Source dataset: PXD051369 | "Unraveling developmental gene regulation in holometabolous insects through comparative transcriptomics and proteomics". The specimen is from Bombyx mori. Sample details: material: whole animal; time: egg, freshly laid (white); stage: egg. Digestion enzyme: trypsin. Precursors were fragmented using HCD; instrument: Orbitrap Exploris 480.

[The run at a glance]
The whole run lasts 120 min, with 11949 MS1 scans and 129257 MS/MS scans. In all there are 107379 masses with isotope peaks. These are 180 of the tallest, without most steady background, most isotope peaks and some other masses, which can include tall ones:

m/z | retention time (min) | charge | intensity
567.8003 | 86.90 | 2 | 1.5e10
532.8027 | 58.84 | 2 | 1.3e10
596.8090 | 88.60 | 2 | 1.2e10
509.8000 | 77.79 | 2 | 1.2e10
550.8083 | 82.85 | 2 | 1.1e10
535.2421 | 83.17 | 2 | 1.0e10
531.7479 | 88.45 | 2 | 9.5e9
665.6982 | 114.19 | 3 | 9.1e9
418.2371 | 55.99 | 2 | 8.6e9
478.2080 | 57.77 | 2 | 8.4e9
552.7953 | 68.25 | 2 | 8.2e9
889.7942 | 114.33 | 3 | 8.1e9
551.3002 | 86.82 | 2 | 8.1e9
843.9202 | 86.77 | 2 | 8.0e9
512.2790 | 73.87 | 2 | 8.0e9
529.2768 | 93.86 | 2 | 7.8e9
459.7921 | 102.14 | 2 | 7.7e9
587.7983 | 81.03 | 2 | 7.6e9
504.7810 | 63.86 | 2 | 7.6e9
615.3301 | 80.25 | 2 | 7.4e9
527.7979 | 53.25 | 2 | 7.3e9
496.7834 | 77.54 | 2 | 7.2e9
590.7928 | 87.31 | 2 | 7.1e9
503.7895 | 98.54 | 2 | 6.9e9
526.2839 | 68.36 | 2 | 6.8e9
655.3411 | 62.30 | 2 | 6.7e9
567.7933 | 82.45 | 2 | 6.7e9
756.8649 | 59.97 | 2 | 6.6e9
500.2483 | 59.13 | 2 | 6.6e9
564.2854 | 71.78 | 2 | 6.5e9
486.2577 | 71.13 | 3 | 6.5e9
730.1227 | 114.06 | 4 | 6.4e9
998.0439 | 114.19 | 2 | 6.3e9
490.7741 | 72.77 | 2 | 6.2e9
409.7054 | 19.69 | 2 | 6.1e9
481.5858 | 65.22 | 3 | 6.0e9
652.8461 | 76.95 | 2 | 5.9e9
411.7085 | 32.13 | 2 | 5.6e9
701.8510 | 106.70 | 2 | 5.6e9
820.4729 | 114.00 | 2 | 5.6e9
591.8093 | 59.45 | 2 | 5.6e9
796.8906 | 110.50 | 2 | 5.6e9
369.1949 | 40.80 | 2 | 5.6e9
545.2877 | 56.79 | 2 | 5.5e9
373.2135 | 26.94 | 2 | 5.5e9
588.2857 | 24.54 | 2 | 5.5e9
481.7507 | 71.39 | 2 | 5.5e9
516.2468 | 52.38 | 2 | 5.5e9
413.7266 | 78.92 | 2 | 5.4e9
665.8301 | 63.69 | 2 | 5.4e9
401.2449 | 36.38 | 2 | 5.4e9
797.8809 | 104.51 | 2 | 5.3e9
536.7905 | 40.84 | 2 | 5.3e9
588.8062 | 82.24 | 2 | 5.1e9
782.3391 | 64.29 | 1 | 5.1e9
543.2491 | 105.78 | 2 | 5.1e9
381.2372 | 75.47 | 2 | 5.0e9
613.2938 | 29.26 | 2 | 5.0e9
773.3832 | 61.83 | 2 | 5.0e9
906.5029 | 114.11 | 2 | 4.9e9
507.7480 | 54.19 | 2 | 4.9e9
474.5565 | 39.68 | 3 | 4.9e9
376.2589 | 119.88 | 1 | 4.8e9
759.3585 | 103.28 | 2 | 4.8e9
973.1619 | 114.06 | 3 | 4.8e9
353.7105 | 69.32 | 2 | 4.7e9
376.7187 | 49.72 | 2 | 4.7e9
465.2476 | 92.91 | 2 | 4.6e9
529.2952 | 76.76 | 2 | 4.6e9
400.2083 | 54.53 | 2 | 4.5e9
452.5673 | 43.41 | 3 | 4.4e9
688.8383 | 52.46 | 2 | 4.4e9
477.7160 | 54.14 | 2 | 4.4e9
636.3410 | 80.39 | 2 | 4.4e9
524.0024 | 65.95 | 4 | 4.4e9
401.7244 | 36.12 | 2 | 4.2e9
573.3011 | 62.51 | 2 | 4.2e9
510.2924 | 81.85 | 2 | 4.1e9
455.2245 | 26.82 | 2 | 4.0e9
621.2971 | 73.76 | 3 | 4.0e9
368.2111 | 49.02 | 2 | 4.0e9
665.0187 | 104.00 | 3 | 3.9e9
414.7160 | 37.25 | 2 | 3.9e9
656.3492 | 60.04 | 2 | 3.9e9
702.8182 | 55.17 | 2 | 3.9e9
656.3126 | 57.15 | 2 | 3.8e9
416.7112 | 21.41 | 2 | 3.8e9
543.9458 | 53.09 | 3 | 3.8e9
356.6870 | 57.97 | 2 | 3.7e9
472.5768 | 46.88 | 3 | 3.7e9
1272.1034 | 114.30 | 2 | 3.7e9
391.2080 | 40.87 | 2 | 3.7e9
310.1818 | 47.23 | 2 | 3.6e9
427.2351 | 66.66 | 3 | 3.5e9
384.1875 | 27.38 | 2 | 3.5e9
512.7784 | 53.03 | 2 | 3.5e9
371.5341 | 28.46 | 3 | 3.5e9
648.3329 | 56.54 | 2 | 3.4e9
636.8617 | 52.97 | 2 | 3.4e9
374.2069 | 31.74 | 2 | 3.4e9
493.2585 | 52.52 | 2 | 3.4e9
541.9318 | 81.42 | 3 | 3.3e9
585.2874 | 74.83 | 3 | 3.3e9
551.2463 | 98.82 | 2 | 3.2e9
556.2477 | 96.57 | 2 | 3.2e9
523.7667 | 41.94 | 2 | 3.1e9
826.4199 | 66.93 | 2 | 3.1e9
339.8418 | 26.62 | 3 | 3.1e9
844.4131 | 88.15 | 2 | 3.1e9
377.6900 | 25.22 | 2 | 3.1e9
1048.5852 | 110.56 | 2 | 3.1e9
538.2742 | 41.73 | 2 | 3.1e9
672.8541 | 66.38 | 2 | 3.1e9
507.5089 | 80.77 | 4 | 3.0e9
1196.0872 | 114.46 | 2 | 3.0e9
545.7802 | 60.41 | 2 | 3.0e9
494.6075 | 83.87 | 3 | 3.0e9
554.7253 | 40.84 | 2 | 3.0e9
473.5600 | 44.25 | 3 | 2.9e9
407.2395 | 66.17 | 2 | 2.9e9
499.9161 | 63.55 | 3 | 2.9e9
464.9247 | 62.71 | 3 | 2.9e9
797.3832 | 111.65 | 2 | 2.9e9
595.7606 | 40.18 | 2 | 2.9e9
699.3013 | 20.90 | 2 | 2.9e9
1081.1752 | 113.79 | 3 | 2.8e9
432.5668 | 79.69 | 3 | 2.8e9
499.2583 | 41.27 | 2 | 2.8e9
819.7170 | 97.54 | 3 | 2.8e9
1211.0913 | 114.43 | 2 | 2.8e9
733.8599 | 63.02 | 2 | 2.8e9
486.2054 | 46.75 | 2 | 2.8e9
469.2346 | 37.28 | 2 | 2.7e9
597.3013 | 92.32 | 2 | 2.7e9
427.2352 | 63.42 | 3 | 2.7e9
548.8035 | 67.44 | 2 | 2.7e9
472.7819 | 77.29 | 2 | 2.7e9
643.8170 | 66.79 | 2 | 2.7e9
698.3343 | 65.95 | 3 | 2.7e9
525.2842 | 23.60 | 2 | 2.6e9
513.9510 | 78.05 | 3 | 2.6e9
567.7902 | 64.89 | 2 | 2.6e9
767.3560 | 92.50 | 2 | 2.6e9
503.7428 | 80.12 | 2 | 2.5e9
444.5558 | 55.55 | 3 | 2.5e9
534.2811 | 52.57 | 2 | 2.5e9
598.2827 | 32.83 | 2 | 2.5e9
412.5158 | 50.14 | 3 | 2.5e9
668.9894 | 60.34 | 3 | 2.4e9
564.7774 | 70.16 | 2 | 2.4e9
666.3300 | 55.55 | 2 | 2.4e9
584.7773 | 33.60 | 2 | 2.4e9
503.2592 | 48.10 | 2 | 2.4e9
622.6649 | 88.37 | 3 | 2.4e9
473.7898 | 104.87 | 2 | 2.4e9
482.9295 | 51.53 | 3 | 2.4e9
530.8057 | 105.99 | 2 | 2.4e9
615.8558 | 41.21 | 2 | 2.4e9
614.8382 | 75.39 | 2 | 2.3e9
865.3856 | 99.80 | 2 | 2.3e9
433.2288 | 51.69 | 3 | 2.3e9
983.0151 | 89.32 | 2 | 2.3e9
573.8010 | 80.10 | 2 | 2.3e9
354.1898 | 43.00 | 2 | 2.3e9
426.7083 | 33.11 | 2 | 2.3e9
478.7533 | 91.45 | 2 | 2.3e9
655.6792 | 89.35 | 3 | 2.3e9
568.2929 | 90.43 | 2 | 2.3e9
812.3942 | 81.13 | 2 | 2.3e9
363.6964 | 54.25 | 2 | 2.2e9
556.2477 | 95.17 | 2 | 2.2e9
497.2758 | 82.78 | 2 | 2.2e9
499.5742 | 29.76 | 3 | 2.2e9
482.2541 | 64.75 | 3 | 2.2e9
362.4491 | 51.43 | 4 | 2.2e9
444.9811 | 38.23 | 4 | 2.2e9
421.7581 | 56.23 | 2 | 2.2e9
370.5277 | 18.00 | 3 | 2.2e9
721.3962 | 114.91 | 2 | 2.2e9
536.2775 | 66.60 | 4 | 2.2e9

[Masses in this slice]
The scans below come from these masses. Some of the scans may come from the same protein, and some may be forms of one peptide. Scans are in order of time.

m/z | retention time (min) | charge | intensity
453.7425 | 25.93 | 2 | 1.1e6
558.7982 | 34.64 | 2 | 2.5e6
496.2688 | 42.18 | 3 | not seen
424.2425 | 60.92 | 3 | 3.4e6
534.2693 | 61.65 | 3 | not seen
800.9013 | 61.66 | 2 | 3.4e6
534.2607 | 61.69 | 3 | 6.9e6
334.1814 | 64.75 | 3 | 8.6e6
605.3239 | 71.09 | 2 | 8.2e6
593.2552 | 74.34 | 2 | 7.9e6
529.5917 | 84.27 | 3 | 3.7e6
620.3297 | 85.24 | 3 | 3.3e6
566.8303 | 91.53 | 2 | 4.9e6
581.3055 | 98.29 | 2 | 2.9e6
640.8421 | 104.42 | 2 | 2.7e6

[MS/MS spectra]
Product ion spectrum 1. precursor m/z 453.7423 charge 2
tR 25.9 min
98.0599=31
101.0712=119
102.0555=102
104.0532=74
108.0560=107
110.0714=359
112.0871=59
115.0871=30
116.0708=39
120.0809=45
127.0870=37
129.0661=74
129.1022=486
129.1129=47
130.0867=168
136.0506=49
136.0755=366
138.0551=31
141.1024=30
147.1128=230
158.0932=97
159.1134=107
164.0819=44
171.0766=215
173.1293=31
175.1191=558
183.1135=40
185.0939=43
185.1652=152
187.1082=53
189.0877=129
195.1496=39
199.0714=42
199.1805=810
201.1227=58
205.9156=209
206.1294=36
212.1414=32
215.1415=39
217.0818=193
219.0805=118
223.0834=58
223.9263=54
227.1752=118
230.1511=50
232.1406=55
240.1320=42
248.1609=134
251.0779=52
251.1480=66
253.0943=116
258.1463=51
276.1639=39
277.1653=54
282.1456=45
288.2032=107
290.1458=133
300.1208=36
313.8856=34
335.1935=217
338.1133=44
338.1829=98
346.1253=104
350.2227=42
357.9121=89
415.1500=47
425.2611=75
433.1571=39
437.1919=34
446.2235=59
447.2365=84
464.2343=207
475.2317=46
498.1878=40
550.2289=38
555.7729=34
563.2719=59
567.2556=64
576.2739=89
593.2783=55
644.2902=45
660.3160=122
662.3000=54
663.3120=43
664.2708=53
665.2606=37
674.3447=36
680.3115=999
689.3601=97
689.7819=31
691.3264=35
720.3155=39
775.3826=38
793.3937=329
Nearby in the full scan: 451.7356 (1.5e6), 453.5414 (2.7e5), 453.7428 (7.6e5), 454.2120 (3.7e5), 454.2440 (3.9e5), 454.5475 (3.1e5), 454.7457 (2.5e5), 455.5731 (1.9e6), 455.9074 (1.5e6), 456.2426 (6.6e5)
Fragment assignments: y1 +K = 147.1128, y2 +T = 248.1609, y3 +S = 335.1935, y4 +E = 464.2343, y5 +E = 593.2783, y6 +S = 680.3115, y7 +I = 793.3937, b2 +II = 227.1752, y1-H2O = 129.1022, y1-NH3 = 130.0867, y2-H2O = 230.1511, y4-H2O = 446.2235, y6-H2O = 662.3000, y7-H2O = 775.3826, a2 = 199.1805, internal SEE = 346.1253, internal SEES = 433.1571, imm(E) = 102.0555
Matches:
- IISEESTK - 99%
From: Eukaryotic translation initiation factor 4 gamma 3-like (A0A8R2M8Z1)

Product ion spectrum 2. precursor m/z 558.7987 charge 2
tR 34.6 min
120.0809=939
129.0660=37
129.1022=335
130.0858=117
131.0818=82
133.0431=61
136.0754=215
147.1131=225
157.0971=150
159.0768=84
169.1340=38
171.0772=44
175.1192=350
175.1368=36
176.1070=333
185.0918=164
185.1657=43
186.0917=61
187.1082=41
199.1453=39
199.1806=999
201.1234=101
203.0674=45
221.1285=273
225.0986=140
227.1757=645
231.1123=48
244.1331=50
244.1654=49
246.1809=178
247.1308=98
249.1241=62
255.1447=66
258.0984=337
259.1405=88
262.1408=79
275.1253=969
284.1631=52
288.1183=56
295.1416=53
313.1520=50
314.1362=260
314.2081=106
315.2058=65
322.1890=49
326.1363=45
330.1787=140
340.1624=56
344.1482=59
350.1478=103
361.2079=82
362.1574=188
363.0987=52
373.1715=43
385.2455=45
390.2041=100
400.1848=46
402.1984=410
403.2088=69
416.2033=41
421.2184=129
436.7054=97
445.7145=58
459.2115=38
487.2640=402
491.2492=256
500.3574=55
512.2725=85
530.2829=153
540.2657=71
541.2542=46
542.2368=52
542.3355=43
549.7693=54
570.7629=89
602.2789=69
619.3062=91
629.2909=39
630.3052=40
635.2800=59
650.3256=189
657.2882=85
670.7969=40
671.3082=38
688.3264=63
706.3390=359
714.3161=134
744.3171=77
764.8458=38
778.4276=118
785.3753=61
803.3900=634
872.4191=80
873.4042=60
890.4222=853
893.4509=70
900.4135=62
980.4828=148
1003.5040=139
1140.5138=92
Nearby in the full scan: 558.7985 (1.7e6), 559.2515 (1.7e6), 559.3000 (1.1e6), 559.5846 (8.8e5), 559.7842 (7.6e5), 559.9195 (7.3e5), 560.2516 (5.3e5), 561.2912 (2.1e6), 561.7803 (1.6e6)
Fragment assignments: y1 +K = 147.1131, y2 +D = 262.1408, y4 +TQ = 491.2492, y5 +Q = 619.3062, y6 +S = 706.3390, y7 +P = 803.3900, y7++ = 402.1984, y8 +S = 890.4222, y8++ = 445.7145, y9 +L = 1003.5040, b2 +IL = 227.1757, b3 +S = 314.2081, y1-H2O = 129.1022, y1-NH3 = 130.0858, y3-NH3 = 373.1715, y5-NH3 = 602.2789, y6-H2O = 688.3264, y7-H2O = 785.3753, y8-H2O = 872.4191, y8-NH3 = 873.4042, y8-H2O++ = 436.7054, a2 = 199.1806, internal PSQ-H2O = 295.1416, internal PSQ = 313.1520, internal SPSQ = 400.1848, internal PSQTQD = 657.2882
Matches:
- ILSPSQTQDK - 99%
From: Eukaryotic translation initiation factor 4 gamma 3-like (A0A8R2M8Z1)

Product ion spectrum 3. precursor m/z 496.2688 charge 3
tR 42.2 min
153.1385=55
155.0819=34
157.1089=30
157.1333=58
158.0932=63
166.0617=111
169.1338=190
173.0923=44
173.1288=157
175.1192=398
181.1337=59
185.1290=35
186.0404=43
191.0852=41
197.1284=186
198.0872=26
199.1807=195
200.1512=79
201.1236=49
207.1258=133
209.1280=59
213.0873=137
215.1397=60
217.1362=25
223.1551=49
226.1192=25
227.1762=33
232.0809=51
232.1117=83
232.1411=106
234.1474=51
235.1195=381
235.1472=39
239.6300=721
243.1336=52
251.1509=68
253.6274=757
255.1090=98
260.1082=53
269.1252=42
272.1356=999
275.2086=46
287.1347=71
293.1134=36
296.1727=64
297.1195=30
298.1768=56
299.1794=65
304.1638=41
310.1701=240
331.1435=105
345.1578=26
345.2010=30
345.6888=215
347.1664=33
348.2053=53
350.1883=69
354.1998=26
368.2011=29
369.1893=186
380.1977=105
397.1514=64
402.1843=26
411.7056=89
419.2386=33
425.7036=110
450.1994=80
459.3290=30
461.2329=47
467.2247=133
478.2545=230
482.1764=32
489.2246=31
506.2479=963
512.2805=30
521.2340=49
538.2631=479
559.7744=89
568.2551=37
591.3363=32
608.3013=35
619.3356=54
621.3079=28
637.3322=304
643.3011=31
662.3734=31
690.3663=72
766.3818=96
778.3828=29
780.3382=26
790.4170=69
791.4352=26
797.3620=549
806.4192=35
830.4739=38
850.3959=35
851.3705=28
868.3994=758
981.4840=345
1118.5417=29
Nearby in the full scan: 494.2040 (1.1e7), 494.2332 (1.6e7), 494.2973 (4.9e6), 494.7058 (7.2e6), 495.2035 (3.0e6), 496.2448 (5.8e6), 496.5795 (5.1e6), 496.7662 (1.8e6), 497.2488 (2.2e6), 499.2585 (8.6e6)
Fragment assignments: no assignments
Matches: not identified

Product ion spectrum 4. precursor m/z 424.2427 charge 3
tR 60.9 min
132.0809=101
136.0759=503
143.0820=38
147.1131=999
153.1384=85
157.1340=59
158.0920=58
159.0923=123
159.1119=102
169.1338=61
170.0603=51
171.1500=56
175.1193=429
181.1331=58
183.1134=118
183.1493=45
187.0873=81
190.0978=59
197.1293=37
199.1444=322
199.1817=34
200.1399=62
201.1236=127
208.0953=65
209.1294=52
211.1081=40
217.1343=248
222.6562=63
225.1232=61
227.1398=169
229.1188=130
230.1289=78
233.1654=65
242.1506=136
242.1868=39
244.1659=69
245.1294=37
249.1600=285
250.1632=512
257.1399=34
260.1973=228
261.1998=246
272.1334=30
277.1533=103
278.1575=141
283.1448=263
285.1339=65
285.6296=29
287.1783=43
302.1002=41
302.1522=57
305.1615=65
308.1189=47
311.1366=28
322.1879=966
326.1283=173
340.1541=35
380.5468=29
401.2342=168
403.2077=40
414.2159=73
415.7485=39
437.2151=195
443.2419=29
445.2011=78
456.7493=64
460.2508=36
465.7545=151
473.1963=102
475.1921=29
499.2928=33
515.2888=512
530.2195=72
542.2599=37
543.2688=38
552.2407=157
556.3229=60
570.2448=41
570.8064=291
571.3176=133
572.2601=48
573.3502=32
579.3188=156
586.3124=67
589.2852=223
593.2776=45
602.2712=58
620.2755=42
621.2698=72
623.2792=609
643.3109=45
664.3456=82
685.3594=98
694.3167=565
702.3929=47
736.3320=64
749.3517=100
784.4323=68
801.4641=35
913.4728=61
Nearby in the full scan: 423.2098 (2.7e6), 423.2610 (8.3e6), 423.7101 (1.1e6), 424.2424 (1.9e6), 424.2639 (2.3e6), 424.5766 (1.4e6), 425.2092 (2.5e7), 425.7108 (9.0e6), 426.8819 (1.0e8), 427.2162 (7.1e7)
Fragment assignments: y1 +R = 175.1193, y3++ +LR = 222.6562, y4 +E = 573.3502, y4++ = 287.1783, y5 +E = 702.3929, y6 +V = 801.4641, y6++ = 401.2342, y7++ +E = 465.7545, y8++ +V = 515.2888, y9++ +Q = 579.3188, b2 +LQ = 242.1506, y1-NH3 = 158.0920, y4-NH3 = 556.3229, y5-NH3 = 685.3594, y6-NH3 = 784.4323, y7-NH3 = 913.4728, y7-H2O++ = 456.7493, y9-NH3++ = 570.8064, b2-NH3 = 225.1232
Matches:
- LQVEVEELRR - 99%
From: Centrosomin N-terminal motif 1 domain-containing protein (A0A8R2AK55)

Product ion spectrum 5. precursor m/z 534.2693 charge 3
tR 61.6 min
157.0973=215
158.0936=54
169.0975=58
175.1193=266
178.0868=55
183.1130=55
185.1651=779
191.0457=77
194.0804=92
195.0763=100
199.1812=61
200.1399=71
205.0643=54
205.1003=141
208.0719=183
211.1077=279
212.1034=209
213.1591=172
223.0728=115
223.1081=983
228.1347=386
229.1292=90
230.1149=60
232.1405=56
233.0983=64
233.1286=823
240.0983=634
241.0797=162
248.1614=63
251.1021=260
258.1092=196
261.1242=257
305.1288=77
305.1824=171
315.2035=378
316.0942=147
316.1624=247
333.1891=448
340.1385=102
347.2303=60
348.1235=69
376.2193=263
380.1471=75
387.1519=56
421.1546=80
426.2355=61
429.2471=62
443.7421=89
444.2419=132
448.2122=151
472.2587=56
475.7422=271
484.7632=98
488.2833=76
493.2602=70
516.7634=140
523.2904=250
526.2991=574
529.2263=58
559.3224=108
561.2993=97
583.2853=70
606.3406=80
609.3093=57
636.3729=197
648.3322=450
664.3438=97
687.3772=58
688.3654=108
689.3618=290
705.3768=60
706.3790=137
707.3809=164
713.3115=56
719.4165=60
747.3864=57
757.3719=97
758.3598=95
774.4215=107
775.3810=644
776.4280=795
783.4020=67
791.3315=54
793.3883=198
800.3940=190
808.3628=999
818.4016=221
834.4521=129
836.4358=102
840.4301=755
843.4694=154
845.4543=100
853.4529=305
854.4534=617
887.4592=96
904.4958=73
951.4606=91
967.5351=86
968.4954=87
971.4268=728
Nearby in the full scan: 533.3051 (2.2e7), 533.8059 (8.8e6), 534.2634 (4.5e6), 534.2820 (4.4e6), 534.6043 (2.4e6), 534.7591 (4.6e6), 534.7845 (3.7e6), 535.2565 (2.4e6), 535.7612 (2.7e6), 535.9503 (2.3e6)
Fragment assignments: y1 +R = 175.1193, y4 +ALE = 488.2833, y5 +A = 559.3224, y6 +Q = 687.3772, y8 +AS = 845.4543, b3 +AAD = 258.1092, b4 +E = 387.1519, b6 +AA = 529.2263, y1-NH3 = 158.0936, b3-H2O = 240.0983, a3 = 230.1149
Matches:
- AADEAAVQASQAALER - 90%
From: Centrosomin N-terminal motif 1 domain-containing protein (A0A8R2AK55)
Probable second peptide in the scan: VQGM(+15.99)LFAGTK (2+), giving b2 = 228.1347, y2 = 248.1614, y3 = 305.1824, y4 = 376.2193, y5 = 523.2904, y6 = 636.3729, y8 = 840.4301, y9 = 968.4954

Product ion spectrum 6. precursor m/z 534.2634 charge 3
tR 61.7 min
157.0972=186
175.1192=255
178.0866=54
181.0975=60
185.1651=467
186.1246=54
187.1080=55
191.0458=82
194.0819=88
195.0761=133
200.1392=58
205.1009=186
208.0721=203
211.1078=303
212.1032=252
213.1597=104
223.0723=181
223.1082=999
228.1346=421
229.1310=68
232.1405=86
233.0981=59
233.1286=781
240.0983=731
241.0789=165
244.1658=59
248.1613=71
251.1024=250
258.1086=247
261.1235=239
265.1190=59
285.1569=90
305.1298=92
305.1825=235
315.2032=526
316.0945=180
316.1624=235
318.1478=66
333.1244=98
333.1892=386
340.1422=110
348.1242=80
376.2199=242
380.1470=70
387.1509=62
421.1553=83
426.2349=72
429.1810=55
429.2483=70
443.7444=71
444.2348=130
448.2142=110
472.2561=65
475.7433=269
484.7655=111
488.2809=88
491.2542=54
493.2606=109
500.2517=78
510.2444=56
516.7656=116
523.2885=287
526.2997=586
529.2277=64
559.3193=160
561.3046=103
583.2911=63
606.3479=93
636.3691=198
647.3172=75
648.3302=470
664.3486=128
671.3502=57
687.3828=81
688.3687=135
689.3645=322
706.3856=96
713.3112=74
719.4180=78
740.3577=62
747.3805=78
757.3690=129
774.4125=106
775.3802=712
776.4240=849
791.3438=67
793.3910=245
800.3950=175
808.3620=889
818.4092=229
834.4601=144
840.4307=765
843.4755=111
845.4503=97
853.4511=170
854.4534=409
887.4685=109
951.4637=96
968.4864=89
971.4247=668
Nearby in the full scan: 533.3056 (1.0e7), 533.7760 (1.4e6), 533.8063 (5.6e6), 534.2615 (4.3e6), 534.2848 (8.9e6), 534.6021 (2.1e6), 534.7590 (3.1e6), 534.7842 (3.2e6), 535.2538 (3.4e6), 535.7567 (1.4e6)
Same precursor as scan 5 and at about the same time. Recurring here: that scan's b3, b4, b6, y1, y4, y5, y6 and y8.
Fragment assignments: y1 +R = 175.1192, y4 +ALE = 488.2809, y5 +A = 559.3193, y6 +Q = 687.3828, y7 +S = 774.4125, y8 +A = 845.4503, b3 +AAD = 258.1086, b4 +E = 387.1509, b6 +AA = 529.2277, b3-H2O = 240.0983
Matches:
- AADEAAVQASQAALER - 75%
From: Centrosomin N-terminal motif 1 domain-containing protein (A0A8R2AK55), if the peptide is right

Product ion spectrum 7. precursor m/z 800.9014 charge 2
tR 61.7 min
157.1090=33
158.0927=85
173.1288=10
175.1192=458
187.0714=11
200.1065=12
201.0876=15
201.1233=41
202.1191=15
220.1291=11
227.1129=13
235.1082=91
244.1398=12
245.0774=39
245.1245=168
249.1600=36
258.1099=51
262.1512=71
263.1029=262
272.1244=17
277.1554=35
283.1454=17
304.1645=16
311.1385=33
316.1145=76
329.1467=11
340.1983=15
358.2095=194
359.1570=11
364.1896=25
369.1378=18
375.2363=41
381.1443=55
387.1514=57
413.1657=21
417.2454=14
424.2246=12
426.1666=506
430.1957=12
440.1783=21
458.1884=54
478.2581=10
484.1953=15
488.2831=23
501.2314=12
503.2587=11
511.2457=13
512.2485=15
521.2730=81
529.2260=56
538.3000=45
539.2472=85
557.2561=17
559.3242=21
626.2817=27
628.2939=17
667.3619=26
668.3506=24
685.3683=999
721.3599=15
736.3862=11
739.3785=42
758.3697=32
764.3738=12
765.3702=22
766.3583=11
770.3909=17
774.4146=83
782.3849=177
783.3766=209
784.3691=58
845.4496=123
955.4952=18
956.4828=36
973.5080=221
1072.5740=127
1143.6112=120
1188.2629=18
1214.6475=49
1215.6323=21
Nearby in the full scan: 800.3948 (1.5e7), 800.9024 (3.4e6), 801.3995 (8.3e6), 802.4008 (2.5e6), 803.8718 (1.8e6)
Same neutral mass as scan 5, at another charge and at about the same time. Recurring here: that scan's b3, b4, b6, y1, y4, y5 and y8.
Fragment assignments: y1 +R = 175.1192, y2 +E = 304.1645, y3 +L = 417.2454, y4 +A = 488.2831, y5 +A = 559.3242, y7 +SQ = 774.4146, y8 +A = 845.4496, y9 +Q = 973.5080, y10 +V = 1072.5740, y11 +A = 1143.6112, y12 +A = 1214.6475, b3 +AAD = 258.1099, b4 +E = 387.1514, b5 +A = 458.1884, b6 +A = 529.2260, b7 +V = 628.2939, y1-H2O = 157.1090, y1-NH3 = 158.0927, y9-H2O = 955.4952, y9-NH3 = 956.4828, b4-H2O = 369.1378, b5-H2O = 440.1783, a4 = 359.1570, a5 = 430.1957, a6 = 501.2314, internal EAA = 272.1244, internal ADE = 316.1145
Matches:
- AADEAAVQASQAALER - 99%
From: Centrosomin N-terminal motif 1 domain-containing protein (A0A8R2AK55)

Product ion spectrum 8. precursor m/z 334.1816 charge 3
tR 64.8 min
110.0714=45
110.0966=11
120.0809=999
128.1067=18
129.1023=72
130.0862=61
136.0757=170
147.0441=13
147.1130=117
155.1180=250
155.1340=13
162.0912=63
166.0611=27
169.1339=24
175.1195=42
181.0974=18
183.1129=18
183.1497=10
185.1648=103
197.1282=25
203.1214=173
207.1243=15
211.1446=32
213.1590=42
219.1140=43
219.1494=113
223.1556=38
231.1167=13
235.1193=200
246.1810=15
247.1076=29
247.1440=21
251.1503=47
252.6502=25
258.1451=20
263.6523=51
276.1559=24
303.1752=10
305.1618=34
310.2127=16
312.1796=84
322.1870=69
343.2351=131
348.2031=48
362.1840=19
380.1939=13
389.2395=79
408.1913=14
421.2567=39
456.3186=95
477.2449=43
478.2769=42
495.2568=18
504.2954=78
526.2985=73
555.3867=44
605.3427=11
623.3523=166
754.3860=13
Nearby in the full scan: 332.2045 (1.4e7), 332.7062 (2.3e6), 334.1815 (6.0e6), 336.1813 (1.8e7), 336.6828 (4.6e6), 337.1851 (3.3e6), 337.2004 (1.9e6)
Fragment assignments: y1 +K = 147.1130, y2 +E = 276.1559, y3 +I = 389.2395, y4 +H = 526.2985, y4++ = 263.6523, y5 +P = 623.3523, y5++ = 312.1796, y6 +M = 754.3860, b2 +FV = 247.1440, y1-H2O = 129.1023, y1-NH3 = 130.0862, y2-H2O = 258.1451, y5-H2O = 605.3427, y5-H2O++ = 303.1752, a2 = 219.1494, internal VM-CO = 203.1214, internal PH-CO = 207.1243, internal HI-CO = 223.1556, internal VM = 231.1167, internal PH = 235.1193, internal HI = 251.1503, internal PHI = 348.2031, internal HIE-H2O = 362.1840, internal HIE = 380.1939, internal PHIE = 477.2449, imm(H) = 110.0714, imm(F) = 120.0809
Matches:
- FVMPHIEK - 99%
From: Eukaryotic translation initiation factor 4 gamma 3-like (A0A8R2M8Z1)

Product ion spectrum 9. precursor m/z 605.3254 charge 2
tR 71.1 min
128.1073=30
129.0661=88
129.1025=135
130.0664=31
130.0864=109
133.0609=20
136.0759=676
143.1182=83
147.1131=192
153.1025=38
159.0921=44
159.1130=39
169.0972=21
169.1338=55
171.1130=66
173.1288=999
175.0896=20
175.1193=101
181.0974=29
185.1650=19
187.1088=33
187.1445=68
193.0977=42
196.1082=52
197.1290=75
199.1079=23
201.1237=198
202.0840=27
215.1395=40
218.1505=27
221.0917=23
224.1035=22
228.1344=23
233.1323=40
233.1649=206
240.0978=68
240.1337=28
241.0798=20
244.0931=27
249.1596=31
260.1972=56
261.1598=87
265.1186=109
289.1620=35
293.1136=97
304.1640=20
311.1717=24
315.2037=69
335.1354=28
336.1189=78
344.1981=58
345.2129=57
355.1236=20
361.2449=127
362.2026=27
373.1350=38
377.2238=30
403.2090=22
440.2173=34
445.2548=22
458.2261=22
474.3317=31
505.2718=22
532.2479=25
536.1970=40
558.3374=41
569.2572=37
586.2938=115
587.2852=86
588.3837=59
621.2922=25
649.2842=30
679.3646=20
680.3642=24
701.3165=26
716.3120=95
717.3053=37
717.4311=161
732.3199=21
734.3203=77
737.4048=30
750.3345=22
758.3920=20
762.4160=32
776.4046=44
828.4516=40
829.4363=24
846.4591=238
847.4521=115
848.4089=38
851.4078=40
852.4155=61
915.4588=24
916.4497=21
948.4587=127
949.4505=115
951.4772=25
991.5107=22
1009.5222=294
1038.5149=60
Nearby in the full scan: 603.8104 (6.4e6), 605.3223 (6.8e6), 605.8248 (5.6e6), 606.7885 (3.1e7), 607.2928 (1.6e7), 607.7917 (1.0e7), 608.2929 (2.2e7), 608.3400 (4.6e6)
Fragment assignments: y1 +K = 147.1131, y2 +L = 260.1972, y3 +T = 361.2449, y4 +I = 474.3317, y7 +EEN = 846.4591, y8 +Y = 1009.5222, b2 +SL = 201.1237, y1-H2O = 129.1025, y1-NH3 = 130.0864, y7-H2O = 828.4516, y7-NH3 = 829.4363, y8-H2O = 991.5107, a2 = 173.1288, internal IT-CO = 187.1445, internal IT-H2O = 197.1290, internal IT = 215.1395, internal NI = 228.1344, internal EN = 244.0931, internal YE-CO = 265.1186, internal YE = 293.1136, internal EEN-H2O = 355.1236, internal EEN = 373.1350, internal ENIT = 458.2261, internal YEEN = 536.1970, imm(Y) = 136.0759
Matches:
- SLYEENITLK - 85%
From: Centrosomin N-terminal motif 1 domain-containing protein (A0A8R2AK55)

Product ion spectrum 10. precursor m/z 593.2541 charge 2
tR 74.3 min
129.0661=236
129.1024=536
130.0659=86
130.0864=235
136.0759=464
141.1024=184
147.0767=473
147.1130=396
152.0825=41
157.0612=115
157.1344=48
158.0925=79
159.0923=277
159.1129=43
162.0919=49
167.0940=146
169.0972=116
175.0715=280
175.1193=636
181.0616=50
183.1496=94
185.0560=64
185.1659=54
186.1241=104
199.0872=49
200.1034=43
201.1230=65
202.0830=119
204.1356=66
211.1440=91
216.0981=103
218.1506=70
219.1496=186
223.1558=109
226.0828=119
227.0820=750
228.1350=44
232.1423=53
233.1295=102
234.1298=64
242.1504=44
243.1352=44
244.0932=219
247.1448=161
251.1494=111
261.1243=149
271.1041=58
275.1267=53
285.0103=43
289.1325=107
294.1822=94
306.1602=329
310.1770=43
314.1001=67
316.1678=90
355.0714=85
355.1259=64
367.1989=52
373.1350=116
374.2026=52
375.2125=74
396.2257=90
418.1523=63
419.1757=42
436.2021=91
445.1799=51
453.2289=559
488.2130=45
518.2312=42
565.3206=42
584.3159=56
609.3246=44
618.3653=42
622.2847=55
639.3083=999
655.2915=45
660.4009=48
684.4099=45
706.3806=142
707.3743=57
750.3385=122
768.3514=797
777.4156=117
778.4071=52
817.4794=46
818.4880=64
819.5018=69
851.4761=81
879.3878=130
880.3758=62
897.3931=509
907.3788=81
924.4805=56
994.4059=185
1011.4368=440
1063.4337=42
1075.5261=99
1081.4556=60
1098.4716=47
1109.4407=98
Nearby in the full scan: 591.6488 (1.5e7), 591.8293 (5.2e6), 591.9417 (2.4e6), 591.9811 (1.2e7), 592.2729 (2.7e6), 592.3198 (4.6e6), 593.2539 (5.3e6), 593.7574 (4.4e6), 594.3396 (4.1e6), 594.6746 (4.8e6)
Fragment assignments: y1 +R = 175.1193, y2 +M = 306.1602, y3 +F = 453.2289, y4 +W = 639.3083, y5 +E = 768.3514, y6 +E = 897.3931, y7 +N = 1011.4368, y8 +S = 1098.4716, b2 +SS = 175.0715, y1-NH3 = 158.0925, y2-NH3 = 289.1325, y3-NH3 = 436.2021, y4-NH3 = 622.2847, y5-H2O = 750.3385, y6-H2O = 879.3878, y6-NH3 = 880.3758, y7-NH3 = 994.4059, b2-H2O = 157.0612, b3-H2O = 271.1041, a2 = 147.0767, internal SN = 202.0830, internal NE-CO = 216.0981, internal NE-H2O = 226.0828, internal NE = 244.0932, internal NEE-H2O = 355.1259, internal NEE = 373.1350, imm(W) = 159.0923
Matches:
- SSNEEWFMR - 99%
From: Eukaryotic translation initiation factor 4 gamma 3-like (A0A8R2M8Z1)

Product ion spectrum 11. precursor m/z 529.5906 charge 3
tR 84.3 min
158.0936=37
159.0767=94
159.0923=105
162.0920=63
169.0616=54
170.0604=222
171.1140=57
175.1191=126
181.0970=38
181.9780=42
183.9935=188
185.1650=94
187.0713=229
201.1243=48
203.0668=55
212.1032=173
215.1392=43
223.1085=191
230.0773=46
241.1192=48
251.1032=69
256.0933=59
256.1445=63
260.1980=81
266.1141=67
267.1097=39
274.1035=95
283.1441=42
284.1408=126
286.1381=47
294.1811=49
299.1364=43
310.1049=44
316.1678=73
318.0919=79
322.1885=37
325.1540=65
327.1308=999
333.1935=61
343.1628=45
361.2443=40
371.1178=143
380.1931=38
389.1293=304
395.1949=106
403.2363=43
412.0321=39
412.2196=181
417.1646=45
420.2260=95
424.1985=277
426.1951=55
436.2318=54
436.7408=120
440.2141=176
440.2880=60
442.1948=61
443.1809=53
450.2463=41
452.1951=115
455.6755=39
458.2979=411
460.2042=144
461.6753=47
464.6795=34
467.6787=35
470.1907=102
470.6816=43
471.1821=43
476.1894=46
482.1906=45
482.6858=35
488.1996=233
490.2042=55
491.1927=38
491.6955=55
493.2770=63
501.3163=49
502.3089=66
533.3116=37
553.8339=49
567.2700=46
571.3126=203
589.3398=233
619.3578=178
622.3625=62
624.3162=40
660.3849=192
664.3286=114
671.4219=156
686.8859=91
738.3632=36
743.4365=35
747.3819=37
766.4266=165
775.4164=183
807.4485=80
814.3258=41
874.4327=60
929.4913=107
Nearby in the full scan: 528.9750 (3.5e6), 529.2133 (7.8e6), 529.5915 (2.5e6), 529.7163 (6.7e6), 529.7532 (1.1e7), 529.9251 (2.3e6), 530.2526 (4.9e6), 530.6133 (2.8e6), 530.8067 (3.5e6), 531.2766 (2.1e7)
Fragment assignments: y1 +R = 175.1191, y2 +F = 322.1885, y4 +GG = 436.2318, y5 +M = 567.2700, y5++ = 284.1408, y6 +P = 664.3286, b3 +HIE = 380.1931, b4 +L = 493.2770, b5 +M = 624.3162, b6 +N = 738.3632, y1-NH3 = 158.0936
Matches:
- HIELMNANPMGGFR - 90%
From: Eukaryotic translation initiation factor 4 gamma 3-like (A0A8R2M8Z1)
Probable second peptide in the scan: EGPWMPTLK (2+), giving b2 = 187.0713, y2 = 260.1980, y3 = 361.2443, y4 = 458.2979, y5 = 589.3398, y6 = 775.4164, y8 = 929.4913

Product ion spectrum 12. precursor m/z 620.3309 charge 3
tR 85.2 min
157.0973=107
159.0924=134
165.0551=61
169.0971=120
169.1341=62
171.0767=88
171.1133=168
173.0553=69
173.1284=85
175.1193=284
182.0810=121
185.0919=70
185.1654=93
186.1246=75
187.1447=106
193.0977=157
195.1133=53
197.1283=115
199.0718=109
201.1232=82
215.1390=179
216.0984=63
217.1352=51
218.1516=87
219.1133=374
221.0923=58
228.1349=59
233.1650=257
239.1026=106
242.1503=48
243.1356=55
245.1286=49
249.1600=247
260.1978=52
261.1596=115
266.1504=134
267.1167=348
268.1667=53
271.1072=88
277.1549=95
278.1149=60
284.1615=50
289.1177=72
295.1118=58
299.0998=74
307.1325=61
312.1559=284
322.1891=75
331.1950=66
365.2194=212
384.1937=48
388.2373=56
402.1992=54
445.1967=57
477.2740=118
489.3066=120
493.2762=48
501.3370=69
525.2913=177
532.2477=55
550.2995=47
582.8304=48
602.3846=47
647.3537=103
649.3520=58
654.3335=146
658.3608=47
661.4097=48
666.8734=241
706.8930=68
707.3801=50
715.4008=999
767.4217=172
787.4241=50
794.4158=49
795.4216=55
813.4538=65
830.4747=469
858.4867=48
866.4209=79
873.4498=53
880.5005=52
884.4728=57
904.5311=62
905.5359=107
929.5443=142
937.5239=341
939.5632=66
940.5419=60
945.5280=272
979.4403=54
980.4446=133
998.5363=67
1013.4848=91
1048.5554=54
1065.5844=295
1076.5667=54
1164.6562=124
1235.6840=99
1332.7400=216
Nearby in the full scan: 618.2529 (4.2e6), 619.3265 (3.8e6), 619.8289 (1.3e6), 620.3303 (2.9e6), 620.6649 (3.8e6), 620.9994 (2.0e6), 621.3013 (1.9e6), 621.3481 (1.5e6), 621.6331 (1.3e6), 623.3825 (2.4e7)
Fragment assignments: y1 +R = 175.1193, y4 +HNV = 525.2913, y5 +E = 654.3335, y6 +L = 767.4217, y7 +L = 880.5005, y8 +G = 937.5239, y9 +Q = 1065.5844, y10 +V = 1164.6562, y10++ = 582.8304, y11 +A = 1235.6840, y12 +P = 1332.7400, y12++ = 666.8734, y13++ +P = 715.4008, y15++ +GS = 787.4241, y17++ +GN(+0.98) = 873.4498, b2 +LG = 171.1133, b9 = 794.4158, y9-NH3 = 1048.5554, y12-NH3++ = 658.3608, y13-NH3++ = 706.8930, internal PPA = 266.1504, internal PAV = 268.1667, internal PPAV = 365.2194, internal LLEH = 493.2762, internal PPAVQG = 550.2995
Matches:
- LGN(+0.98)GSPPAVQGLLEHNVR - 98%
From: Centrosomin N-terminal motif 1 domain-containing protein (A0A8R2AK55)

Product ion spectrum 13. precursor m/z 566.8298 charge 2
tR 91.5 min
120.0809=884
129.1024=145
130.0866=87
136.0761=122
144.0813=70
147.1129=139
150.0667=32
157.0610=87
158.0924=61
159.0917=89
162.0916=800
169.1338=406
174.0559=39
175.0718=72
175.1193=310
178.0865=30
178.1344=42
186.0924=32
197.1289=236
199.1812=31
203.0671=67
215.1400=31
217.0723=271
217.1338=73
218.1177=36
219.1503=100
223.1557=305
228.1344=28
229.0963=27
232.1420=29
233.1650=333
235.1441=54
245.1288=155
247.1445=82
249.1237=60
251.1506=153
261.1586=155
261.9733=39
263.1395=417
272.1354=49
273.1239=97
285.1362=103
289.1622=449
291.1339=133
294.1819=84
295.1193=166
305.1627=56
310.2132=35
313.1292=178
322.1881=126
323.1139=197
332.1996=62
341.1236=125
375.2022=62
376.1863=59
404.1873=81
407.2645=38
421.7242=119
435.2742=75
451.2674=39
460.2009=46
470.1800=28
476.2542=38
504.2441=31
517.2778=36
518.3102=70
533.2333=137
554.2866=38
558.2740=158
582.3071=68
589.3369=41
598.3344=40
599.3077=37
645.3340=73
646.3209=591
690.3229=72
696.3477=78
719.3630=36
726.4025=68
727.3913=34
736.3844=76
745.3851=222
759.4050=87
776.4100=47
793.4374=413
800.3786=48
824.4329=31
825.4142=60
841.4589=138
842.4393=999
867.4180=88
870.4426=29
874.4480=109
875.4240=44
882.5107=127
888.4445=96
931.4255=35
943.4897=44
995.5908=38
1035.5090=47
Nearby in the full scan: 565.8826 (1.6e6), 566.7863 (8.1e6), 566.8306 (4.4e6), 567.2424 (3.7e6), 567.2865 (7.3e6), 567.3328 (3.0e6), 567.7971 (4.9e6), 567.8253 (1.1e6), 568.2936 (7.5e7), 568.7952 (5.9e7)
Fragment assignments: y1 +K = 147.1129, y2 +F = 294.1819, y3 +L = 407.2645, y7 = 882.5107, y8 +I = 995.5908, b2 +HI = 251.1506, b5 +TFV = 598.3344, b6 +Q = 726.4025, y1-H2O = 129.1024, y1-NH3 = 130.0866, a2 = 223.1557, imm(F) = 120.0809
Matches:
- HITFVQLFK - 99%
From: Eukaryotic translation initiation factor 4 gamma 3-like (A0A8R2M8Z1)
Probable second peptide in the scan: FIALWENNK (2+), giving b2 = 261.1586, b3 = 332.1996, y3 = 375.2022, y4 = 504.2441, y5 = 690.3229, b7 = 874.4480

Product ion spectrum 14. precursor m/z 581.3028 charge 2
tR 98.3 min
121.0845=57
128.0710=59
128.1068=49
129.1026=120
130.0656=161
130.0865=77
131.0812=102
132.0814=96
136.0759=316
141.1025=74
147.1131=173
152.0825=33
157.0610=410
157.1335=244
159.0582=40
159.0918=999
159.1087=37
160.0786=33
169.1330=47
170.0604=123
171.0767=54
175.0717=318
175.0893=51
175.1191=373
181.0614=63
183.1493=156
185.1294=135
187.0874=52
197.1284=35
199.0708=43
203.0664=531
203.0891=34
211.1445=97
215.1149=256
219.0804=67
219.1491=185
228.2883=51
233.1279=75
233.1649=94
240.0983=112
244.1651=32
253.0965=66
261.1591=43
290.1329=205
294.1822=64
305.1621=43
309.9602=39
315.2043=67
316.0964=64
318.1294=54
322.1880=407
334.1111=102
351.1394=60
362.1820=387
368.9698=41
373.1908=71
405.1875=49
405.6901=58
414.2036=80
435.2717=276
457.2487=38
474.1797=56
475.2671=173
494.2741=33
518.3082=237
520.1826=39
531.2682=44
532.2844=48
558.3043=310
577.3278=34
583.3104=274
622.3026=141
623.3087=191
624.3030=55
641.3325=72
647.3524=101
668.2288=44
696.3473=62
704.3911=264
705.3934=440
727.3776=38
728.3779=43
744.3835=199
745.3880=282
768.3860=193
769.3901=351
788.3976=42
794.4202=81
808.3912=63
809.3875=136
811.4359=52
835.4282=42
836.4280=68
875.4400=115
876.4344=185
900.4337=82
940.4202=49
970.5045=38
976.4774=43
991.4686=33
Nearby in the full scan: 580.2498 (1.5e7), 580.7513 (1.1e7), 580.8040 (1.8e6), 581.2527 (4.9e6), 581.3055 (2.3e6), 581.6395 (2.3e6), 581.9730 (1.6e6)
Fragment assignments: y1 +K = 147.1131, y4 +M(+15.99)SI = 494.2741, y5 +F = 641.3325, y6 +F = 788.3976, y7 +S = 875.4400, y8 +T = 976.4774, b2 +AL = 185.1294, y1-H2O = 129.1026, y1-NH3 = 130.0865, y5-NH3 = 624.3030, y7-CH4SO = 811.4359, a2 = 157.1335
Matches:
- ALTSFFM(+15.99)SIK at M+1 - 65%
From: Eukaryotic translation initiation factor 4 gamma 3-like (A0A8R2M8Z1), if the peptide is right

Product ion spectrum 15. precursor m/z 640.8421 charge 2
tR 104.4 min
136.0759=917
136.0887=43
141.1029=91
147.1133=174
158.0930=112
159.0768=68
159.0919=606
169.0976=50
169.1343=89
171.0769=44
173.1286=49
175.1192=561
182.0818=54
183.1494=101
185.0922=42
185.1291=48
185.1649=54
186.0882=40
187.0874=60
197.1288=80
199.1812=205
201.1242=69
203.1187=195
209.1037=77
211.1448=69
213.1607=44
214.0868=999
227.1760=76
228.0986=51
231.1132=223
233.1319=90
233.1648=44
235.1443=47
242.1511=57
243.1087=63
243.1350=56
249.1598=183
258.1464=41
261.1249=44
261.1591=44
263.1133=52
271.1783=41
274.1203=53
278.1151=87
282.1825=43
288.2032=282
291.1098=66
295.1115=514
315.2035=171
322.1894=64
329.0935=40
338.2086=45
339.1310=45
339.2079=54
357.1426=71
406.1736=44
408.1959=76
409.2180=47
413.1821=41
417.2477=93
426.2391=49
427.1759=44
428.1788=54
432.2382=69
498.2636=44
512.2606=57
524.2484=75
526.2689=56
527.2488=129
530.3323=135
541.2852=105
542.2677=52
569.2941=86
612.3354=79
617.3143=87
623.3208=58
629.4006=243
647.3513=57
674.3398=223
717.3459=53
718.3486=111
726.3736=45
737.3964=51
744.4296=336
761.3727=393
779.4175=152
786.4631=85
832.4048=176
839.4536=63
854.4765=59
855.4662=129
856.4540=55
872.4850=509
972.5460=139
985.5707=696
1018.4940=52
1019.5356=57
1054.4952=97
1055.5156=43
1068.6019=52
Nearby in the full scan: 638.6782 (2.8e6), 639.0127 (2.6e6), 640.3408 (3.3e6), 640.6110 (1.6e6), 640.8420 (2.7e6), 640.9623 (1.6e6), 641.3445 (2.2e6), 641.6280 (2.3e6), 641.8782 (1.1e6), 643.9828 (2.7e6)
Fragment assignments: y1 +R = 175.1192, y2 +L = 288.2032, y3 +E = 417.2477, y4 +I = 530.3323, y5 +V = 629.4006, y5++ = 315.2035, y6 +D = 744.4296, y7 +Q = 872.4850, y8 +I = 985.5707, b2 +FM(+15.99) = 295.1115, b3 +I = 408.1959, y1-NH3 = 158.0930, y2-NH3 = 271.1783, y7-H2O = 854.4765, y7-NH3 = 855.4662, y9-CH4SO = 1068.6019, b2-CH4SO = 231.1132
Matches:
- FM(+15.99)IQDVIELR at M+1 - 99%
From: Eukaryotic translation initiation factor 4 gamma 3-like (A0A8R2M8Z1)

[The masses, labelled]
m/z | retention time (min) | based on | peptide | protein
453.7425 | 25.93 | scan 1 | IISEESTK | Eukaryotic translation initiation factor 4 gamma 3-like (A0A8R2M8Z1)
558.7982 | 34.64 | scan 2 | ILSPSQTQDK | Eukaryotic translation initiation factor 4 gamma 3-like (A0A8R2M8Z1)
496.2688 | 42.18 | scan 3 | unknown | -
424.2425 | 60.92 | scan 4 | LQVEVEELRR | Centrosomin N-terminal motif 1 domain-containing protein (A0A8R2AK55)
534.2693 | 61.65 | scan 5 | AADEAAVQASQAALER | Centrosomin N-terminal motif 1 domain-containing protein (A0A8R2AK55)
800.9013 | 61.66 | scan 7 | AADEAAVQASQAALER | Centrosomin N-terminal motif 1 domain-containing protein (A0A8R2AK55)
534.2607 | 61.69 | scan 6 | AADEAAVQASQAALER (uncertain) | Centrosomin N-terminal motif 1 domain-containing protein (A0A8R2AK55), if the peptide is right
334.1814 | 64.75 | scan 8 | FVMPHIEK | Eukaryotic translation initiation factor 4 gamma 3-like (A0A8R2M8Z1)
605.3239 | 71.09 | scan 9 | SLYEENITLK | Centrosomin N-terminal motif 1 domain-containing protein (A0A8R2AK55)
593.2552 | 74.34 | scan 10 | SSNEEWFMR | Eukaryotic translation initiation factor 4 gamma 3-like (A0A8R2M8Z1)
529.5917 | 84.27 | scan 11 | HIELMNANPMGGFR | Eukaryotic translation initiation factor 4 gamma 3-like (A0A8R2M8Z1)
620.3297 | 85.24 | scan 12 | LGN(+0.98)GSPPAVQGLLEHNVR | Centrosomin N-terminal motif 1 domain-containing protein (A0A8R2AK55)
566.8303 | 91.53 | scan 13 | HITFVQLFK | Eukaryotic translation initiation factor 4 gamma 3-like (A0A8R2M8Z1)
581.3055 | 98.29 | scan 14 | ALTSFFM(+15.99)SIK at M+1 (uncertain) | Eukaryotic translation initiation factor 4 gamma 3-like (A0A8R2M8Z1), if the peptide is right
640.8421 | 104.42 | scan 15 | FM(+15.99)IQDVIELR at M+1 | Eukaryotic translation initiation factor 4 gamma 3-like (A0A8R2M8Z1)

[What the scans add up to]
- Scans 1, 2, 8, 10, 11, 13 and 15: 7 peptides of Eukaryotic translation initiation factor 4 gamma 3-like (A0A8R2M8Z1). These scans cover residues 697-704, 1276-1285, 1315-1328, 1609-1616, 1618-1626, 1703-1712 and 1737-1745 of its 1869 residues. Scan 14 may belong here too.
- Scans 4, 5, 7, 9 and 12: 4 peptides of Centrosomin N-terminal motif 1 domain-containing protein (A0A8R2AK55). These scans cover residues 76-103, 553-568 and 655-664 of its 719 residues. Scan 6 may belong here too.